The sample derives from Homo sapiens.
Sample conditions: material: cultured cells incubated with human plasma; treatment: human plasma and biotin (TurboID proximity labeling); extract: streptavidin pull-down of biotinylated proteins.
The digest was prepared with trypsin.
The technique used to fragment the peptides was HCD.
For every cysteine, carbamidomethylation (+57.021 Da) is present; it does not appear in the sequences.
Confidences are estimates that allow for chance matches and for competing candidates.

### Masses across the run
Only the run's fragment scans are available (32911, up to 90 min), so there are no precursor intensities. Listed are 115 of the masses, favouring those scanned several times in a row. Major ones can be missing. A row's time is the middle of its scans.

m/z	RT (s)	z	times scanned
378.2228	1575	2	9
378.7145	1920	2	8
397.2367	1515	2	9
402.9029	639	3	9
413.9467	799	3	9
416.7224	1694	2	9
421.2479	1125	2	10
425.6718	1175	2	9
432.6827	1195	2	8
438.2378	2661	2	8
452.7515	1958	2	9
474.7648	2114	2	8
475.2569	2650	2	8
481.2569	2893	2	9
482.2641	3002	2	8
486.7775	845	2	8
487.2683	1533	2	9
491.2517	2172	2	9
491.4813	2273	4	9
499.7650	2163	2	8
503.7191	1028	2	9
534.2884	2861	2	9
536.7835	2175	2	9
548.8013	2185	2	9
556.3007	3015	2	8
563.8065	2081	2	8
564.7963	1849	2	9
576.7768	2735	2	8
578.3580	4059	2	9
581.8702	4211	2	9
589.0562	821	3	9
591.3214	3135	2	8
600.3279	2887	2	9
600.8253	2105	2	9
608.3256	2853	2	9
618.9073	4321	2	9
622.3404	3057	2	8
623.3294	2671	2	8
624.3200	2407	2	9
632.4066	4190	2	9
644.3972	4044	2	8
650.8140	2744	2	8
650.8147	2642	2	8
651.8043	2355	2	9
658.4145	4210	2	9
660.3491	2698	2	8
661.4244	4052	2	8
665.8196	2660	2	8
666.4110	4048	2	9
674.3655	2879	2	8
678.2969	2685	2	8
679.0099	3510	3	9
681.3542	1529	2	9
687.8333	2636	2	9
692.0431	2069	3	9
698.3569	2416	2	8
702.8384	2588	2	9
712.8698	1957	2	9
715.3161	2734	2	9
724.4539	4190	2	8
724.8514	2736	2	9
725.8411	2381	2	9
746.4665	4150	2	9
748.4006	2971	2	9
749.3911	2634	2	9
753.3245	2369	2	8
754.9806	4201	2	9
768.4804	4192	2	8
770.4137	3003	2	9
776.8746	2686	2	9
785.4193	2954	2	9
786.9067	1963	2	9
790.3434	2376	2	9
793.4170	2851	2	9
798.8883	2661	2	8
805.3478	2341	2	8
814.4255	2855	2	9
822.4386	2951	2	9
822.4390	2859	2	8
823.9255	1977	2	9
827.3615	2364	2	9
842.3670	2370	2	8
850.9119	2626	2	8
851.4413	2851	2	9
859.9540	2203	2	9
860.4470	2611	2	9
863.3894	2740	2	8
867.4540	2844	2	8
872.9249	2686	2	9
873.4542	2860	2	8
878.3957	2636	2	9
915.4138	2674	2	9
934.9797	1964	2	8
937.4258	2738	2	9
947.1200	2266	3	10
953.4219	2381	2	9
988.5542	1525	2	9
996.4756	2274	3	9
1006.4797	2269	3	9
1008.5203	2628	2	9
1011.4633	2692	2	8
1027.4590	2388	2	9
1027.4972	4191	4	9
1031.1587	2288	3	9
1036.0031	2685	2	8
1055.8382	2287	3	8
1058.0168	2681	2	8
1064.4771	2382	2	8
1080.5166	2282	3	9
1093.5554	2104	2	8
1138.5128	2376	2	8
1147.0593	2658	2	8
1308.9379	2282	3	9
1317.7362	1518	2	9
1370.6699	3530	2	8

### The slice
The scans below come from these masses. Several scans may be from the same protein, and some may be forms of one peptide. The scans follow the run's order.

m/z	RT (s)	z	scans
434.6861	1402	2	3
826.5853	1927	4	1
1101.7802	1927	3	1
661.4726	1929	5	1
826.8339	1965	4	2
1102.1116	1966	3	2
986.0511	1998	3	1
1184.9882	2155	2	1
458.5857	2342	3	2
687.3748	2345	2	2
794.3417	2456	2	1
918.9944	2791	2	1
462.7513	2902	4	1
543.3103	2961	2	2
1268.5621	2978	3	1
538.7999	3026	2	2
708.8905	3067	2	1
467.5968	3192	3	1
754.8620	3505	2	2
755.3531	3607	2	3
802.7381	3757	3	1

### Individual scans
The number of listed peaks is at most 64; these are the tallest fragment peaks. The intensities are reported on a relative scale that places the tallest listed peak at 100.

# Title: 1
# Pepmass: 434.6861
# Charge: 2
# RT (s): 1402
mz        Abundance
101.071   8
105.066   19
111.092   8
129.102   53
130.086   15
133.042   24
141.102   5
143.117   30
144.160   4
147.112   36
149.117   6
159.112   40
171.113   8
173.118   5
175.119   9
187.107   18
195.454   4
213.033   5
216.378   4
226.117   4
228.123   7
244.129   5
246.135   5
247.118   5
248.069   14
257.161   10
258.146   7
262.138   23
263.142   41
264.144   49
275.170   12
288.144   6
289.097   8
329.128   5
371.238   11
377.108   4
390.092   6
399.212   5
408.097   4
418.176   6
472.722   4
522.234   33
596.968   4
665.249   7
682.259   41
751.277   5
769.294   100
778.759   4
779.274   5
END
Identified fragments: 147.11 [y1 +K] | 275.17 [y2 +Q] | 522.23 [y4 +SC] | 682.26 [y5 +C] | 769.29 [y6 +S] | 187.11 [b2 +VS] | 129.10 [y1-18] | 130.09 [y1-17] | 257.16 [y2-18] | 258.15 [y2-17] | 418.18 [y3-17] | 751.28 [y6-18] | 329.13 [b3-18] | 159.11 [a2] | 248.07 [internal SC] | 289.10 [internal CQ] | 408.10 [internal CSC] | 101.07 [imm Q] | 133.04 [imm C(cam)]
Peptide matches:
#1 VSCSCQK, 99%
Source protein: Stabilin-2 (STAB2, Q8WWQ8)

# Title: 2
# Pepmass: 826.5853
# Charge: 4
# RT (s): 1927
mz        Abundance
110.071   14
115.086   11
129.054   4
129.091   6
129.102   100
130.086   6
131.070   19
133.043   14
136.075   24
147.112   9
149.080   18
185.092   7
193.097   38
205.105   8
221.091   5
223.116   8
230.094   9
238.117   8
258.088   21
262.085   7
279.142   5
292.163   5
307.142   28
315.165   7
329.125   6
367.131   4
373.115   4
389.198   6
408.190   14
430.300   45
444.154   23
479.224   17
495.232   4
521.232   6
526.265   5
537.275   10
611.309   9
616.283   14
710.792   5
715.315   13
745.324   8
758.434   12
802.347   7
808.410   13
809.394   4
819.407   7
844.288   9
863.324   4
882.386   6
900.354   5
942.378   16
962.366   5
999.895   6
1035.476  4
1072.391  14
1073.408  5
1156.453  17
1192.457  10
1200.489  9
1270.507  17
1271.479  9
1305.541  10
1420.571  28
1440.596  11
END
Identified fragments: 147.11 [y1 +K] | 307.14 [y2 +C] | 408.19 [y3 +T] | 479.22 [y4 +A] | 616.28 [y5 +H] | 745.32 [y6 +E] | 882.39 [y7 +H] | 1156.45 [y10 +GGC] | 1270.51 [y11 +N] | 1440.60 [y13 +GL] | 942.38 [y17^2+] | 999.90 [y18^2+ +D] | 221.09 [b2 +GY] | 521.23 [b5 +KGD] | 715.32 [b7 +GH] | 802.35 [b8 +S] | 962.37 [b9 +C] | 1192.46 [b11 +TE] | 1305.54 [b12 +I] | 1420.57 [b13 +D] | 710.79 [b13^2+] | 129.10 [y1-18] | 130.09 [y1-17] | 1271.48 [b24-17^2+] | 193.10 [a2] | 230.09 [internal PC-28] | 258.09 [internal PC] | 262.09 [internal CT] | 292.16 [internal YK] | 329.13 [internal PCA] | 367.13 [internal GDGH] | 373.12 [internal DPC] | 444.15 [internal DPCA] | 110.07 [imm H] | 133.04 [imm C(cam)] | 136.08 [imm Y]
Peptide matches:
#1 GYKGDGHSCTEIDPCADGLNGGCHEHATCK, 99%
Source protein: Stabilin-2 (STAB2, Q8WWQ8)

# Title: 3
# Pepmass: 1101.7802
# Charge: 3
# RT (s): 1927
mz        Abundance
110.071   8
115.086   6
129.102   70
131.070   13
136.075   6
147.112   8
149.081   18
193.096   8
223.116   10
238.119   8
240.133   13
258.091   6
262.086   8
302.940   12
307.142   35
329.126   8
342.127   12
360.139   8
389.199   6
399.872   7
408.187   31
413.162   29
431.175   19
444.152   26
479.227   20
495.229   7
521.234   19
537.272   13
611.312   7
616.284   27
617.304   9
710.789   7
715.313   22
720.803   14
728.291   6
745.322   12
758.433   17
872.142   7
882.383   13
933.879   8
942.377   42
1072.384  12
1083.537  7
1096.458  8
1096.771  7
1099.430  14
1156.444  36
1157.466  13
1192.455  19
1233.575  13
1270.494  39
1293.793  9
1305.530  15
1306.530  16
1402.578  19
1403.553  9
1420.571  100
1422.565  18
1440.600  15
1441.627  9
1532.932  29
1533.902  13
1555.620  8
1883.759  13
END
The same neutral mass as scan 2, at another charge and at about the same time. The peaks in common include scan 2's y4, y5, y6, y7, y10, y11, y13 and y17^2+.
Identified fragments: 147.11 [y1 +K] | 307.14 [y2 +C] | 408.19 [y3 +T] | 479.23 [y4 +A] | 616.28 [y5 +H] | 745.32 [y6 +E] | 882.38 [y7 +H] | 1099.43 [y9 +GC] | 1156.44 [y10 +G] | 1270.49 [y11 +N] | 1440.60 [y13 +GL] | 720.80 [y13^2+] | 1555.62 [y14 +D] | 1883.76 [y17 +PCA] | 942.38 [y17^2+] | 521.23 [b5] | 715.31 [b7 +GH] | 1192.46 [b11] | 1305.53 [b12 +I] | 1420.57 [b13 +D] | 710.79 [b13^2+] | 129.10 [y1-18] | 728.29 [y6-17] | 1422.57 [y13-18] | 933.88 [y17-17^2+] | 1402.58 [b13-18] | 1403.55 [b13-17] | 193.10 [a2] | 258.09 [internal PC] | 262.09 [internal CT] | 329.13 [internal PCA] | 444.15 [internal DPCA] | 110.07 [imm H] | 136.08 [imm Y] | 1306.53 [b12 iso1]
Peptide matches:
#1 GYKGDGHSCTEIDPCADGLNGGCHEHATCK, 99%
Source protein: Stabilin-2 (STAB2, Q8WWQ8)

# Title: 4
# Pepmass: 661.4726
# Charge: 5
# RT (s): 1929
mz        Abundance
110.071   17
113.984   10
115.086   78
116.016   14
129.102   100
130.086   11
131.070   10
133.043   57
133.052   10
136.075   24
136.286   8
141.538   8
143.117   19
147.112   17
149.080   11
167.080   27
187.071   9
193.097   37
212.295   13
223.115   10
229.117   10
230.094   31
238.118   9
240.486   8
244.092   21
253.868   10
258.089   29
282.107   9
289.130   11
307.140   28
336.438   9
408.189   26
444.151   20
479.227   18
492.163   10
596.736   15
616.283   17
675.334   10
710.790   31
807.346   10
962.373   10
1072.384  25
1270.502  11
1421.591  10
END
Same neutral mass as scan 3, in a different charge state and at about the same time. Recurring here: that scan's b13^2+, y1, y2, y3, y4, y5 and y11.
Identified fragments: 147.11 [y1 +K] | 307.14 [y2 +C] | 408.19 [y3 +T] | 479.23 [y4 +A] | 616.28 [y5 +H] | 1270.50 [y11] | 962.37 [b9] | 596.74 [b11^2+ +TE] | 710.79 [b13^2+ +ID] | 129.10 [y1-18] | 130.09 [y1-17] | 289.13 [y2-18] | 193.10 [a2] | 244.09 [internal ADG] | 444.15 [internal DPCA] | 110.07 [imm H] | 133.04 [imm C(cam)] | 136.08 [imm Y]
Peptide matches:
#1 GYKGDGHSCTEIDPCADGLNGGCHEHATCK, 90%
Source protein: Stabilin-2 (STAB2, Q8WWQ8)

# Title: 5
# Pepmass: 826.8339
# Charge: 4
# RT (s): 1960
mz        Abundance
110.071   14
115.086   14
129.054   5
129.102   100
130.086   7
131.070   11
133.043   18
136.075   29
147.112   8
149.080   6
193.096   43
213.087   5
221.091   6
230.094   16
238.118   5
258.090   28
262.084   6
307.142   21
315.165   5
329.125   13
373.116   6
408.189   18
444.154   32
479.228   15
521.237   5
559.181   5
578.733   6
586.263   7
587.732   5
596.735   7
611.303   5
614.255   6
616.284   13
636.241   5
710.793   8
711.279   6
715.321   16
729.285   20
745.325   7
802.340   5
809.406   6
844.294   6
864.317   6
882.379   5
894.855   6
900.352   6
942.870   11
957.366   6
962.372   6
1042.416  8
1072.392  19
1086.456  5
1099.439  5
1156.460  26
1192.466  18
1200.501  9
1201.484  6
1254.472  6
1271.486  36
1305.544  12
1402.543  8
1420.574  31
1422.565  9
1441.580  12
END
Compared with scan 4, this peptide measures about 0.98 Da heavier. Recurring here: that scan's b9, b11^2+, b13^2+, y1, y2, y3, y4 and y5. Shifted by that mass: scan 4's y11 to 1271.49.
Identified fragments: 147.11 [y1 +K] | 307.14 [y2 +C] | 408.19 [y3 +T] | 479.23 [y4 +A] | 616.28 [y5 +H] | 745.33 [y6 +E] | 882.38 [y7 +H] | 1042.42 [y8 +C] | 1099.44 [y9 +G] | 1156.46 [y10 +G] | 578.73 [y10^2+] | 1271.49 [y11 +N[+0.9840]] | 636.24 [y11^2+] | 1441.58 [y13 +GL] | 942.87 [y17^2+] | 221.09 [b2 +GY] | 521.24 [b5 +KGD] | 715.32 [b7 +GH] | 802.34 [b8 +S] | 962.37 [b9 +C] | 1192.47 [b11 +TE] | 596.74 [b11^2+] | 1305.54 [b12 +I] | 1420.57 [b13 +D] | 710.79 [b13^2+] | 129.10 [y1-18] | 130.09 [y1-17] | 1254.47 [y11-17] | 587.73 [b11-18^2+] | 1402.54 [b13-18] | 193.10 [a2] | 213.09 [internal DP] | 230.09 [internal PC-28] | 258.09 [internal PC] | 262.08 [internal CT] | 329.13 [internal PCA] | 373.12 [internal DPC] | 444.15 [internal DPCA] | 614.26 [internal PCADGL] | 110.07 [imm H] | 133.04 [imm C(cam)] | 136.08 [imm Y]
Peptide matches:
#1 GYKGDGHSCTEIDPCADGLN[+0.9840]GGCHEHATCK, 99%
Source protein: Stabilin-2 (STAB2, Q8WWQ8)

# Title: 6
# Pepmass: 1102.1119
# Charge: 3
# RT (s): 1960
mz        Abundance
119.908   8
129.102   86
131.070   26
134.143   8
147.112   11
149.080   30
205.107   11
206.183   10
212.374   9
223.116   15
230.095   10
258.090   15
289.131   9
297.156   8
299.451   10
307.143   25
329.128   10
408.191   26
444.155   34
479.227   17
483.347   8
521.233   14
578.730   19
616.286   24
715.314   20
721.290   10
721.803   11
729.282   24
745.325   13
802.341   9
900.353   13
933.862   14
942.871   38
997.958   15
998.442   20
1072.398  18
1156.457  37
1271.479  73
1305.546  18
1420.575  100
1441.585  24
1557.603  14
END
The same neutral mass as scan 5, in a different charge state and at about the same time. Recurring here: scan 5's y4, y5, y6, y10, y10^2+, y11, y13 and y17^2+.
Identified fragments: 147.11 [y1 +K] | 307.14 [y2 +C] | 408.19 [y3 +T] | 479.23 [y4 +A] | 616.29 [y5 +H] | 745.33 [y6 +E] | 1156.46 [y10] | 578.73 [y10^2+] | 1271.48 [y11 +N[+0.9840]] | 1441.59 [y13 +GL] | 721.29 [y13^2+] | 942.87 [y17^2+] | 521.23 [b5] | 715.31 [b7 +GH] | 802.34 [b8 +S] | 1305.55 [b12] | 1420.58 [b13 +D] | 129.10 [y1-18] | 289.13 [y2-18] | 933.86 [y17-18^2+] | 230.10 [internal PC-28] | 258.09 [internal PC] | 329.13 [internal PCA] | 444.16 [internal DPCA]
Peptide matches:
#1 GYKGDGHSCTEIDPCADGLN[+0.9840]GGCHEHATCK, 90%
Source protein: Stabilin-2 (STAB2, Q8WWQ8)

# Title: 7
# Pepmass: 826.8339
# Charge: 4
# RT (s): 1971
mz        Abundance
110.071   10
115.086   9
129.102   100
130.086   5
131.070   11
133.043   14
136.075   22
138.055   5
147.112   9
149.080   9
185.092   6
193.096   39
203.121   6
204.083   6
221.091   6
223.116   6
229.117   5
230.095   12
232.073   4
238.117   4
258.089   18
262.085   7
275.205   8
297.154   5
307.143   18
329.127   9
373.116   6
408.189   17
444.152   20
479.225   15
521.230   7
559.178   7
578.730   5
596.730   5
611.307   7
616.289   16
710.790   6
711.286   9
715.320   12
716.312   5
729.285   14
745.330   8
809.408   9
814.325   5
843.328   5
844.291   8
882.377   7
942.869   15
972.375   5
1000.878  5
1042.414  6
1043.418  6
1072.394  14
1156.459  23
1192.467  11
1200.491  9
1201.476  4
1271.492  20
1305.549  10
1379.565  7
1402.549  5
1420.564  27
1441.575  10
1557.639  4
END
Same precursor as scan 5 and at about the same time. The peaks in common include that scan's y6, y7, y8, y10, y10^2+, y11, y13 and y17^2+.
Identified fragments: 147.11 [y1 +K] | 307.14 [y2 +C] | 408.19 [y3 +T] | 479.23 [y4 +A] | 616.29 [y5 +H] | 745.33 [y6 +E] | 882.38 [y7 +H] | 1042.41 [y8 +C] | 1156.46 [y10 +GG] | 578.73 [y10^2+] | 1271.49 [y11 +N[+0.9840]] | 1441.58 [y13 +GL] | 814.33 [y15^2+ +AD] | 942.87 [y17^2+ +PC] | 221.09 [b2 +GY] | 521.23 [b5 +KGD] | 715.32 [b7 +GH] | 1192.47 [b11] | 596.73 [b11^2+] | 1305.55 [b12 +I] | 1420.56 [b13 +D] | 710.79 [b13^2+] | 129.10 [y1-18] | 130.09 [y1-17] | 1402.55 [b13-18] | 193.10 [a2] | 229.12 [internal ID] | 230.10 [internal PC-28] | 232.07 [internal CA] | 258.09 [internal PC] | 262.09 [internal CT] | 329.13 [internal PCA] | 373.12 [internal DPC] | 444.15 [internal DPCA] | 110.07 [imm H] | 133.04 [imm C(cam)] | 136.08 [imm Y] | 711.29 [b13^2+ iso1] | 1043.42 [y8 iso1]
Peptide matches:
#1 GYKGDGHSCTEIDPCADGLN[+0.9840]GGCHEHATCK, 98%
Source protein: Stabilin-2 (STAB2, Q8WWQ8)

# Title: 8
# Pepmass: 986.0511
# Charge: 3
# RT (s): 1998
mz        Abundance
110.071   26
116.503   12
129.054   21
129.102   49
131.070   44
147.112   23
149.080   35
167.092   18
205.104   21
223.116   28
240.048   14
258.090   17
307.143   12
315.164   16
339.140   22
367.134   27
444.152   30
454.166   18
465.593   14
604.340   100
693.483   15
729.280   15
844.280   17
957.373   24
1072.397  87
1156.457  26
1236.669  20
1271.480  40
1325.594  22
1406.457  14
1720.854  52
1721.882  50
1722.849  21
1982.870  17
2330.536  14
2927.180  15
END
Compared with scan 5, this peptide measures about 348.18 Da lighter. Shared peaks include that scan's y1, y2, y10 and y11. Shifted by that mass: that scan's b8 to 454.17 (b5 here), b11 to 844.28 (b8 here), b12 to 957.37 (b9 here), b13 to 1072.40 (b10 here).
Identified fragments: 147.11 [y1 +K] | 307.14 [y2 +C] | 1156.46 [y10] | 1271.48 [y11 +N[+0.9840]] | 367.13 [b4] | 454.17 [b5 +S] | 844.28 [b8 +CTE] | 957.37 [b9 +I] | 1072.40 [b10 +D] | 129.10 [y1-18] | 339.14 [a4] | 444.15 [internal DPCA] | 110.07 [imm H]
Peptide matches:
#1 GDGHSCTEIDPCADGLN[+0.9840]GGCHEHATCK, 90%
Source protein: Stabilin-2 (STAB2, Q8WWQ8)

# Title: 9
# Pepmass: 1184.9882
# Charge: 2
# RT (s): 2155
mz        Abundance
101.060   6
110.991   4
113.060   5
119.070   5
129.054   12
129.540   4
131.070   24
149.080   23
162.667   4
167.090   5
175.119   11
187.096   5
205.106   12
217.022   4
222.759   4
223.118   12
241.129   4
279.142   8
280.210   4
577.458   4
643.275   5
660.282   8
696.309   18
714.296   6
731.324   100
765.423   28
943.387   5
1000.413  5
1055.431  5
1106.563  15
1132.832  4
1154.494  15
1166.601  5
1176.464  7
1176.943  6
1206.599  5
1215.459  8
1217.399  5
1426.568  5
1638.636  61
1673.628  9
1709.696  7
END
Identified fragments: 175.12 [y1 +R] | 660.28 [y5] | 731.32 [y6 +A] | 943.39 [y8 +PD] | 1000.41 [y9 +G] | 1154.49 [y11 +PG] | 1673.63 [y15] | 696.31 [b6] | 1055.43 [b9 +CQA] | 1215.46 [b10 +C] | 1426.57 [b13 +PGG] | 1638.64 [b15 +PD] | 1709.70 [b16 +A] | 714.30 [y6-17] | 1176.46 [precursor-17^2+]
Peptide matches:
#1 GYFGRDCQACPGGPDAPCNNR, 90%
Source protein: Stabilin-2 (STAB2, Q8WWQ8)

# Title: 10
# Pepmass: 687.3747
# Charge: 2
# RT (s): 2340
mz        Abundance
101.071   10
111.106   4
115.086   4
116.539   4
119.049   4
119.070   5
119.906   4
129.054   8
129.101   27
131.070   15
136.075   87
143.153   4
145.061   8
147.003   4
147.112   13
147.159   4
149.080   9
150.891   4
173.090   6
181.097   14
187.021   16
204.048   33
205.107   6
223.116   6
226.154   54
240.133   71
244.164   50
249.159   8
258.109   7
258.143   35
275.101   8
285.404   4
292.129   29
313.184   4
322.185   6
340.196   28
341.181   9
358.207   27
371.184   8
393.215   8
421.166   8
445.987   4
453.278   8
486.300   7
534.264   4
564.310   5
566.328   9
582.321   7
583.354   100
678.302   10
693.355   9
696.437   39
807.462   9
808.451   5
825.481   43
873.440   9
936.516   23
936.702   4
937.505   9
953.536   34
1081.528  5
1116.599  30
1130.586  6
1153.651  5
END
Identified fragments: 147.11 [y1 +K] | 244.16 [y2 +P] | 358.21 [y3 +N] | 486.30 [y4 +K] | 583.35 [y5 +P] | 696.44 [y6 +L] | 825.48 [y7 +E] | 953.54 [y8 +Q] | 1116.60 [y9 +Y] | 145.06 [b2 +GS] | 258.14 [b3 +I] | 678.30 [b6 +YQE] | 1130.59 [b10] | 129.10 [y1-18] | 226.15 [y2-18] | 340.20 [y3-18] | 341.18 [y3-17] | 566.33 [y5-17] | 807.46 [y7-18] | 808.45 [y7-17] | 936.52 [y8-17] | 240.13 [b3-18] | 258.11 [internal QE] | 292.13 [internal YQ] | 453.28 [internal LPKN] | 101.07 [imm Q] | 136.08 [imm Y]
Peptide matches:
#1 GSIYQELPKNPK, 99%
Source protein: Stabilin-2 (STAB2, Q8WWQ8)

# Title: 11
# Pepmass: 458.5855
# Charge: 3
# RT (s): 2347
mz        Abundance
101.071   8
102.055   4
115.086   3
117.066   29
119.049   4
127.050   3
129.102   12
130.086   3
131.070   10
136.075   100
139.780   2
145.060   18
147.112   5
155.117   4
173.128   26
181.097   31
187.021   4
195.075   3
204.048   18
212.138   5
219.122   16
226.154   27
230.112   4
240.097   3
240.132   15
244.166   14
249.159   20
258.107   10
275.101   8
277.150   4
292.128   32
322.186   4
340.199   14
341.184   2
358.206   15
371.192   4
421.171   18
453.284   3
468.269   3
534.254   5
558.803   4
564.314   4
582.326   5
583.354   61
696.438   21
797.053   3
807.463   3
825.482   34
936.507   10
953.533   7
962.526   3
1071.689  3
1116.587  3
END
The same neutral mass as scan 10, in a different charge state and at about the same time. Recurring here: that scan's b2, y1, y2, y3, y5, y6, y7 and y8.
Identified fragments: 147.11 [y1 +K] | 244.17 [y2 +P] | 358.21 [y3 +N] | 583.35 [y5 +PK] | 696.44 [y6 +L] | 825.48 [y7 +E] | 953.53 [y8 +Q] | 558.80 [y9^2+ +Y] | 145.06 [b2 +GS] | 129.10 [y1-18] | 130.09 [y1-17] | 226.15 [y2-18] | 340.20 [y3-18] | 341.18 [y3-17] | 807.46 [y7-18] | 936.51 [y8-17] | 468.27 [y8-18^2+] | 127.05 [b2-18] | 240.13 [b3-18] | 117.07 [a2] | 230.11 [internal QE-28] | 240.10 [internal QE-18] | 258.11 [internal QE] | 292.13 [internal YQ] | 371.19 [internal QEL] | 421.17 [internal YQE] | 534.25 [internal IYQE] | 101.07 [imm Q] | 102.06 [imm E] | 136.08 [imm Y]
Peptide matches:
#1 GSIYQELPKNPK, 99%
Source protein: Stabilin-2 (STAB2, Q8WWQ8)

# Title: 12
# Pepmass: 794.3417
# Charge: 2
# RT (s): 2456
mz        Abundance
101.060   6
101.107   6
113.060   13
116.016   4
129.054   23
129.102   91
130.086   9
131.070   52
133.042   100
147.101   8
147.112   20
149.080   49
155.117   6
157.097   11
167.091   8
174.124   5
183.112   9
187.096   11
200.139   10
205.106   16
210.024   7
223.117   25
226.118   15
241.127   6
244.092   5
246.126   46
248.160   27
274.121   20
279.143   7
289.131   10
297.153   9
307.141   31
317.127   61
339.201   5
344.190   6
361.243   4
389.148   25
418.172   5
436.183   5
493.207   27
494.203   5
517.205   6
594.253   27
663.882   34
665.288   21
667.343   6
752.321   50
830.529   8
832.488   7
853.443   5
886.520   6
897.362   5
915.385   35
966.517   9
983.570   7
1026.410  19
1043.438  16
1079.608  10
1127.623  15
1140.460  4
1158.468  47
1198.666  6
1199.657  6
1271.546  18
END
Identified fragments: 147.11 [y1 +K] | 307.14 [y2 +C] | 436.18 [y3 +E] | 493.21 [y4 +G] | 594.25 [y5 +T] | 665.29 [y6 +A] | 752.32 [y7 +S] | 915.39 [y8 +Y] | 1043.44 [y9 +Q] | 1158.47 [y10 +D] | 1271.55 [y11 +L] | 157.10 [b2 +GV] | 317.13 [b3 +C] | 130.09 [y1-17] | 418.17 [y3-18] | 897.36 [y8-18] | 1026.41 [y9-17] | 1140.46 [y10-18] | 129.10 [a2] | 289.13 [a3] | 244.09 [internal DQ] | 246.13 [internal CL-28] | 274.12 [internal CL] | 389.15 [internal CLD] | 517.21 [internal CLDQ] | 101.11 [imm K] | 133.04 [imm C(cam)]
Peptide matches:
#1 GVCLDQYSATGECK, 99%
Source protein: Stabilin-2 (STAB2, Q8WWQ8)

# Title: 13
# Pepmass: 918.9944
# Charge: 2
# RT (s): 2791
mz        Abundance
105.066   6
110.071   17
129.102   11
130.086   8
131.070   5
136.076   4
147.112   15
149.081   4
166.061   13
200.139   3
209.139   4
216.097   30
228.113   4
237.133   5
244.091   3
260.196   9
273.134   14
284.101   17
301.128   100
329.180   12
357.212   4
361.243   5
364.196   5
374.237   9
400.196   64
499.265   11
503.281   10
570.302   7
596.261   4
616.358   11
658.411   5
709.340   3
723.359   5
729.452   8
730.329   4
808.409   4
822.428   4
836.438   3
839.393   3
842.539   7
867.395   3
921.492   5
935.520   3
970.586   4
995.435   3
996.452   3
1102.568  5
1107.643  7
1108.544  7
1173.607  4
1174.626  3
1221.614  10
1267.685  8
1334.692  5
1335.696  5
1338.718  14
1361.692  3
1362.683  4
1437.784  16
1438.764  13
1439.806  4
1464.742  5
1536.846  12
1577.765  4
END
Identified fragments: 147.11 [y1 +K] | 260.20 [y2 +L] | 374.24 [y3 +N] | 503.28 [y4 +E] | 616.36 [y5 +L] | 729.45 [y6 +L] | 842.54 [y7 +L] | 970.59 [y8 +Q] | 1107.64 [y9 +H] | 1267.69 [y10 +C] | 1338.72 [y11 +A] | 1437.78 [y12 +V] | 1536.85 [y13 +V] | 301.13 [b2 +YH] | 400.20 [b3 +V] | 499.27 [b4 +V] | 570.30 [b5 +A] | 730.33 [b6 +C] | 867.40 [b7 +H] | 995.44 [b8 +Q] | 1108.54 [b9 +L] | 1221.61 [b10 +L] | 1334.69 [b11 +L] | 1577.77 [b13 +EN] | 129.10 [y1-18] | 130.09 [y1-17] | 357.21 [y3-17] | 723.36 [b12-18^2+] | 273.13 [a2] | 839.39 [a7] | 209.14 [internal HV-28] | 216.10 [internal EN-28] | 237.13 [internal HV] | 244.09 [internal EN] | 110.07 [imm H] | 136.08 [imm Y] | 1335.70 [b11 iso1]
Peptide matches:
#1 YHVVACHQLLLENLK, 99%
Source protein: Stabilin-2 (STAB2, Q8WWQ8)

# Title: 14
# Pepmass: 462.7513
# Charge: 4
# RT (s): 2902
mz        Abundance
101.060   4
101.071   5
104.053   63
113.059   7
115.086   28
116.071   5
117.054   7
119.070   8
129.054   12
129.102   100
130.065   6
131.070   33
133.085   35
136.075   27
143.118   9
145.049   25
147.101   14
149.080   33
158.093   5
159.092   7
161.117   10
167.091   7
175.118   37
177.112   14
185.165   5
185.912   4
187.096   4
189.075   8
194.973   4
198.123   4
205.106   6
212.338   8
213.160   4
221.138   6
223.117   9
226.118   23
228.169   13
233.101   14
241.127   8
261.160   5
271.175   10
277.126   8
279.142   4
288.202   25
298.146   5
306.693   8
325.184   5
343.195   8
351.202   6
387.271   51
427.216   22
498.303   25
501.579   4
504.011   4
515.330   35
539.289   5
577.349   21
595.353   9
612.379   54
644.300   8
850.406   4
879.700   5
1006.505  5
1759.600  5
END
Identified fragments: 175.12 [y1 +R] | 288.20 [y2 +L] | 387.27 [y3 +V] | 515.33 [y4 +Q] | 612.38 [y5 +P] | 306.69 [y5^2+] | 228.17 [b2 +VK] | 343.20 [b3 +D] | 644.30 [b5 +WD] | 158.09 [y1-17] | 271.18 [y2-17] | 498.30 [y4-17] | 595.35 [y5-17] | 325.18 [b3-18] | 185.17 [internal VL-28] | 198.12 [internal PQ-28] | 213.16 [internal VL] | 226.12 [internal PQ] | 101.07 [imm Q] | 104.05 [imm M] | 136.08 [imm Y] | 159.09 [imm W]
Peptide matches:
#1 VKDWDKYGLMPQVLR, 98%
Source protein: Stabilin-2 (STAB2, Q8WWQ8)

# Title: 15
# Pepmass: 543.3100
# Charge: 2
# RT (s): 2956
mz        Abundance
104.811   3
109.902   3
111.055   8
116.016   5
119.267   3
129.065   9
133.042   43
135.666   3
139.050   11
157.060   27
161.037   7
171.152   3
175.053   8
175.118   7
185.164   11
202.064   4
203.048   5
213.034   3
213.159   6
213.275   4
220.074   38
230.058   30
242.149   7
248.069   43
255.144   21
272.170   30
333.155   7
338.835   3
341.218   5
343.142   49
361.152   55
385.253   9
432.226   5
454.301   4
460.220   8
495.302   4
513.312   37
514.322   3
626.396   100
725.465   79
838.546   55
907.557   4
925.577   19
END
Identified fragments: 175.12 [y1 +R] | 272.17 [y2 +P] | 385.25 [y3 +I] | 513.31 [y4 +Q] | 626.40 [y5 +I] | 725.47 [y6 +V] | 838.55 [y7 +L] | 925.58 [y8 +S] | 248.07 [b2 +CS] | 361.15 [b3 +L] | 460.22 [b4 +V] | 255.14 [y2-17] | 495.30 [y4-18] | 230.06 [b2-18] | 343.14 [b3-18] | 133.04 [a1] | 220.07 [a2] | 333.16 [a3] | 432.23 [a4] | 185.16 [internal LV-28] | 213.16 [internal LV] | 242.15 [internal IQ] | 341.22 [internal VIQ] | 454.30 [internal LVIQ]
Peptide matches:
#1 CSLVIQIPR, 99%
Source protein: Stabilin-2 (STAB2, Q8WWQ8)

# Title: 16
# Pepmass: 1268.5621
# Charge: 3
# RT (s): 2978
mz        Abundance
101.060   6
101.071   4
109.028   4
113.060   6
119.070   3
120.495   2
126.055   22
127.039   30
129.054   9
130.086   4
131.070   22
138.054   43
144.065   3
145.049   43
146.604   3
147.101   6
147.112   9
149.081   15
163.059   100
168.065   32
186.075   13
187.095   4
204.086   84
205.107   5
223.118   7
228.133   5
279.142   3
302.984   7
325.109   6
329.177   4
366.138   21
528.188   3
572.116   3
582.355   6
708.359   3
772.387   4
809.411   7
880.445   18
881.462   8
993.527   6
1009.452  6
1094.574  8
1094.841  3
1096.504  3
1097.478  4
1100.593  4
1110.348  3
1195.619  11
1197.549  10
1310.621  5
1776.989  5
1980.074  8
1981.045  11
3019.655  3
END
Identified fragments: -
Peptide matches: no confident match

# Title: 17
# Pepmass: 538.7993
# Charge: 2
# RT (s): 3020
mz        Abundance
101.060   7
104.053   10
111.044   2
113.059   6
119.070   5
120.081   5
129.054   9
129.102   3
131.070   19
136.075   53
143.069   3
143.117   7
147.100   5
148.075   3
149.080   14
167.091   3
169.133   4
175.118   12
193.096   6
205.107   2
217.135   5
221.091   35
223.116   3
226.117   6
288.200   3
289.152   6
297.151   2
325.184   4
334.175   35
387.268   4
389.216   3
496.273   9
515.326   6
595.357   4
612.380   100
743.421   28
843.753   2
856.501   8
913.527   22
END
Compared with scan 14, this peptide measures about 771.39 Da lighter. The peaks in common include scan 14's y1, y2, y3, y4 and y5.
Identified fragments: 175.12 [y1 +R] | 288.20 [y2 +L] | 387.27 [y3 +V] | 515.33 [y4 +Q] | 612.38 [y5 +P] | 743.42 [y6 +M] | 856.50 [y7 +L] | 913.53 [y8 +G] | 221.09 [b2 +YG] | 334.18 [b3 +L] | 595.36 [y5-17] | 193.10 [a2] | 226.12 [internal PQ] | 325.18 [internal PQV] | 104.05 [imm M] | 136.08 [imm Y]
Peptide matches:
#1 YGLMPQVLR, 99%
Source protein: Stabilin-2 (STAB2, Q8WWQ8)

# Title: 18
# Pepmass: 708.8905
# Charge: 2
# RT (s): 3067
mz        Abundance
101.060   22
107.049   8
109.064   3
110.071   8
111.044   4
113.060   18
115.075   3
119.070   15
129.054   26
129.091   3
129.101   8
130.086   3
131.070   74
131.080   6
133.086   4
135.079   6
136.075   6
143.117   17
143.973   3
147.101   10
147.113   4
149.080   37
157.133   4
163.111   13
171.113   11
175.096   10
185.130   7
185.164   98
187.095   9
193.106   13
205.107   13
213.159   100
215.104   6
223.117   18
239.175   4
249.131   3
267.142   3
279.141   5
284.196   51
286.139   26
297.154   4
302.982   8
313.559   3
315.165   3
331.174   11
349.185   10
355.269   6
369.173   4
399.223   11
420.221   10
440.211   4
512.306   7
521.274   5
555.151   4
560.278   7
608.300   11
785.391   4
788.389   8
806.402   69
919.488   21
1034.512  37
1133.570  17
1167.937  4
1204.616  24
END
Identified fragments: 147.11 [y1 +K] | 349.19 [y2 +W[+15.9949]] | 420.22 [y3 +A] | 521.27 [y4 +T] | 608.30 [y5 +S] | 806.40 [y7 +PT] | 919.49 [y8 +L] | 1034.51 [y9 +D] | 1133.57 [y10 +V] | 1204.62 [y11 +A] | 213.16 [b2 +VL] | 284.20 [b3 +A] | 129.10 [y1-18] | 130.09 [y1-17] | 331.17 [y2-18] | 788.39 [y7-18] | 185.16 [a2] | 143.12 [internal AV-28] | 171.11 [internal AV] | 215.10 [internal VD] | 286.14 [internal AVD] | 399.22 [internal LAVD]
Peptide matches:
#1 VLAVDLPTSTAW[+15.9949]K, 90%
Source protein: Stabilin-2 (STAB2, Q8WWQ8)

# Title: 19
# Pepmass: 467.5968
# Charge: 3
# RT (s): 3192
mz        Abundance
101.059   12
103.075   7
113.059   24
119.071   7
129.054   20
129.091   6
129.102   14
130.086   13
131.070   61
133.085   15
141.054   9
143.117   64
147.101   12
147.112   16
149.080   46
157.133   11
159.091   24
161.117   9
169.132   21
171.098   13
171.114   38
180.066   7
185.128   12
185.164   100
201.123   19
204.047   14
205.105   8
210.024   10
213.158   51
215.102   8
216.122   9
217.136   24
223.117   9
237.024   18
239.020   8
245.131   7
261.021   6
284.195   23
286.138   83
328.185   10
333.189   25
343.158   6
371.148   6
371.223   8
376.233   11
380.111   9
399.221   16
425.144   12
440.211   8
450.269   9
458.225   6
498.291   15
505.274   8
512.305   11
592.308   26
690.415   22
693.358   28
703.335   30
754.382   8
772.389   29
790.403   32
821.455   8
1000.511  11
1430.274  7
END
Relative to scan 18, the neutral mass is about 16.00 Da lighter. Recurring here: scan 18's b2, b3 and y1. Shifted by that mass: scan 18's y2 to 333.19, y4 to 505.27, y5 to 592.31, y7 to 790.40.
Identified fragments: 147.11 [y1 +K] | 333.19 [y2 +W] | 505.27 [y4 +TA] | 592.31 [y5 +S] | 693.36 [y6 +T] | 790.40 [y7 +P] | 213.16 [b2 +VL] | 284.20 [b3 +A] | 498.29 [b5 +VD] | 129.10 [y1-18] | 130.09 [y1-17] | 772.39 [y7-18] | 1000.51 [y9-18] | 690.42 [b7-18] | 185.16 [a2] | 286.14 [internal AVD] | 328.19 [internal VDL] | 399.22 [internal LAVD] | 458.23 [internal PTSTA] | 159.09 [imm W]
Peptide matches:
#1 VLAVDLPTSTAWK, 99%
Source protein: Stabilin-2 (STAB2, Q8WWQ8)

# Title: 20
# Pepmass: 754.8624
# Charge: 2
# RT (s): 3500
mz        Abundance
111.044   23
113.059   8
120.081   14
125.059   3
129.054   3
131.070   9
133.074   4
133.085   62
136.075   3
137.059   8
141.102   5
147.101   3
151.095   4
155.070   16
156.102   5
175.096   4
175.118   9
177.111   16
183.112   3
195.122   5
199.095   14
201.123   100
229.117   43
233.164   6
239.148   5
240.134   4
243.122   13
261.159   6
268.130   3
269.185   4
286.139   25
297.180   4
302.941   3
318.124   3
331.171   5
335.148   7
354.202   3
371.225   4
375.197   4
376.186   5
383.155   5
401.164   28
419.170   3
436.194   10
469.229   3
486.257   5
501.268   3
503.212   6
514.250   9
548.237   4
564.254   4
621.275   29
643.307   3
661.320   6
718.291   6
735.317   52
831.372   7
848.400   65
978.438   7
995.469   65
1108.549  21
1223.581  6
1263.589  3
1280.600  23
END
Identified fragments: 175.12 [y1 +R] | 335.15 [y2 +C] | 436.19 [y3 +T] | 564.25 [y4 +Q] | 621.28 [y5 +G] | 735.32 [y6 +N] | 848.40 [y7 +L] | 995.47 [y8 +F] | 1108.55 [y9 +L] | 1223.58 [y10 +D] | 1280.60 [y11 +G] | 229.12 [b2 +DI] | 286.14 [b3 +G] | 401.16 [b4 +D] | 514.25 [b5 +L] | 661.32 [b6 +F] | 318.12 [y2-17] | 419.17 [y3-17] | 718.29 [y6-17] | 831.37 [y7-17] | 978.44 [y8-17] | 268.13 [b3-18] | 383.16 [b4-18] | 643.31 [b6-18] | 201.12 [a2] | 486.26 [a5] | 233.16 [internal LF-28] | 261.16 [internal LF] | 376.19 [internal DLF] | 120.08 [imm F]
Peptide matches:
#1 DIGDLFLNGQTCR, 99%
Source protein: Stabilin-2 (STAB2, Q8WWQ8)

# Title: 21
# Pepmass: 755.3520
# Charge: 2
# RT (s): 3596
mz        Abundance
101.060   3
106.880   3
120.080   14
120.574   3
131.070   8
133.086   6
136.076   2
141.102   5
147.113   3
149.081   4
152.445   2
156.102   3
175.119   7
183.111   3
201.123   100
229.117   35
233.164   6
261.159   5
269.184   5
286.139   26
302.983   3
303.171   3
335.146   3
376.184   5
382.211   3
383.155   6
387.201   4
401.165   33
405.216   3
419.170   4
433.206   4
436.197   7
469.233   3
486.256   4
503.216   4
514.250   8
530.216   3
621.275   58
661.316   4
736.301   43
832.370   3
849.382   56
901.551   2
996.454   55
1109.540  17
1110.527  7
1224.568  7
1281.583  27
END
Against scan 20, this peptide measures about 0.98 Da heavier. The peaks in common include scan 20's b3, b4, b5, b6, y1, y2, y3 and y5. Moved by the same mass: scan 20's y6 to 736.30, y7 to 849.38, y8 to 996.45, y9 to 1109.54, y10 to 1224.57.
Identified fragments: 175.12 [y1 +R] | 335.15 [y2 +C] | 436.20 [y3 +T] | 621.28 [y5 +GQ] | 736.30 [y6 +N[+0.9840]] | 849.38 [y7 +L] | 996.45 [y8 +F] | 1109.54 [y9 +L] | 1224.57 [y10 +D] | 1281.58 [y11 +G] | 229.12 [b2 +DI] | 286.14 [b3 +G] | 401.17 [b4 +D] | 514.25 [b5 +L] | 661.32 [b6 +F] | 419.17 [y3-17] | 383.16 [b4-18] | 201.12 [a2] | 486.26 [a5] | 233.16 [internal LF-28] | 261.16 [internal LF] | 376.18 [internal DLF] | 433.21 [internal GDLF] | 120.08 [imm F]
Peptide matches:
#1 DIGDLFLN[+0.9840]GQTCR, 99%
Source protein: Stabilin-2 (STAB2, Q8WWQ8)

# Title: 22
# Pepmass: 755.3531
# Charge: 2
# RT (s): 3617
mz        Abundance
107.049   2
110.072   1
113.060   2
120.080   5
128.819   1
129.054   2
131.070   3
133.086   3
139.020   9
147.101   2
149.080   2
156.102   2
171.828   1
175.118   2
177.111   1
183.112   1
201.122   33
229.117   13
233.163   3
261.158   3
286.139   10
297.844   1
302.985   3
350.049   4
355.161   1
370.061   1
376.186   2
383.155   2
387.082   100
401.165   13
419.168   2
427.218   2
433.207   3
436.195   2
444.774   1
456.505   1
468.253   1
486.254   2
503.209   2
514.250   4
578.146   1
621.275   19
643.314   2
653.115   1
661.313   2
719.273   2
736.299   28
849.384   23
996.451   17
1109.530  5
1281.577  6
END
Same precursor as scan 21 and at about the same time. Recurring here: scan 21's y1, y3, y5, y6, y7, y8, y9 and y11.
Identified fragments: 175.12 [y1 +R] | 436.20 [y3 +TC] | 621.28 [y5 +GQ] | 736.30 [y6 +N[+0.9840]] | 849.38 [y7 +L] | 996.45 [y8 +F] | 1109.53 [y9 +L] | 1281.58 [y11 +GD] | 229.12 [b2 +DI] | 286.14 [b3 +G] | 401.17 [b4 +D] | 514.25 [b5 +L] | 661.31 [b6 +F] | 419.17 [y3-17] | 719.27 [y6-17] | 383.16 [b4-18] | 201.12 [a2] | 486.25 [a5] | 233.16 [internal LF-28] | 261.16 [internal LF] | 376.19 [internal DLF] | 433.21 [internal GDLF] | 120.08 [imm F]
Peptide matches:
#1 DIGDLFLN[+0.9840]GQTCR, 99%
Source protein: Stabilin-2 (STAB2, Q8WWQ8)

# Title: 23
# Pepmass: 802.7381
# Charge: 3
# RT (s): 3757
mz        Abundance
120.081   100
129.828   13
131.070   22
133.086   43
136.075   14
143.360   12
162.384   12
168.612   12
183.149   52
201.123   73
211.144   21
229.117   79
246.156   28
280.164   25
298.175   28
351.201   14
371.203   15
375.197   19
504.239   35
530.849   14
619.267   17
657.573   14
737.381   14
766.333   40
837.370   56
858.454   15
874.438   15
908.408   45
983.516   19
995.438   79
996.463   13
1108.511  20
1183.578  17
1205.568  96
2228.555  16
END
Identified fragments: 246.16 [y2 +AR] | 375.20 [y3 +E] | 504.24 [y4 +E] | 619.27 [y5 +D] | 766.33 [y6 +F] | 837.37 [y7 +A] | 908.41 [y8 +A] | 995.44 [y9 +S] | 1205.57 [y11 +PL] | 229.12 [b2 +DL] | 983.52 [b10] | 201.12 [a2] | 183.15 [internal PL-28] | 211.14 [internal PL] | 280.16 [internal PLS-18] | 298.18 [internal PLS] | 120.08 [imm F]
Peptide matches:
#1 DLVGPGPFTVFAPLSAAFDEEAR, 99%
Source protein: Stabilin-2 (STAB2, Q8WWQ8)

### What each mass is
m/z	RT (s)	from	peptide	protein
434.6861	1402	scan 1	VSCSCQK	STAB2
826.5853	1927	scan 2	GYKGDGHSCTEIDPCADGLNGGCHEHATCK	STAB2
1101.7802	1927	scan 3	GYKGDGHSCTEIDPCADGLNGGCHEHATCK	STAB2
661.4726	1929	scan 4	GYKGDGHSCTEIDPCADGLNGGCHEHATCK	STAB2
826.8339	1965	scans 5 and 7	GYKGDGHSCTEIDPCADGLN[+0.9840]GGCHEHATCK	STAB2
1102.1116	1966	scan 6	GYKGDGHSCTEIDPCADGLN[+0.9840]GGCHEHATCK	STAB2
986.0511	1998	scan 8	GDGHSCTEIDPCADGLN[+0.9840]GGCHEHATCK	STAB2
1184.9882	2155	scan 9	GYFGRDCQACPGGPDAPCNNR	STAB2
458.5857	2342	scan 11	GSIYQELPKNPK	STAB2
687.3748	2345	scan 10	GSIYQELPKNPK	STAB2
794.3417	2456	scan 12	GVCLDQYSATGECK	STAB2
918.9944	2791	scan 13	YHVVACHQLLLENLK	STAB2
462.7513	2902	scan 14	VKDWDKYGLMPQVLR	STAB2
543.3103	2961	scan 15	CSLVIQIPR	STAB2
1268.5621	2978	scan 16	not assigned	-
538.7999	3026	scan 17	YGLMPQVLR	STAB2
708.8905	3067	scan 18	VLAVDLPTSTAW[+15.9949]K	STAB2
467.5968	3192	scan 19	VLAVDLPTSTAWK	STAB2
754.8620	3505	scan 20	DIGDLFLNGQTCR	STAB2
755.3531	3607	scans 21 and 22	DIGDLFLN[+0.9840]GQTCR	STAB2
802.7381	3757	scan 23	DLVGPGPFTVFAPLSAAFDEEAR	STAB2

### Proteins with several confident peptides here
- Scans 1, 2, 3, 4, 5, 6, 7, 8, 9, 10, 11, 12, 13, 14, 15, 17, 18, 19, 20, 21, 22 and 23: 13 peptides of Stabilin-2 (STAB2, Q8WWQ8). These scans cover residues 1597-1608, 1623-1675, 1821-1833, 1849-1861, 1941-1949, 1953-1987 and 2106-2142 of its 2551 residues.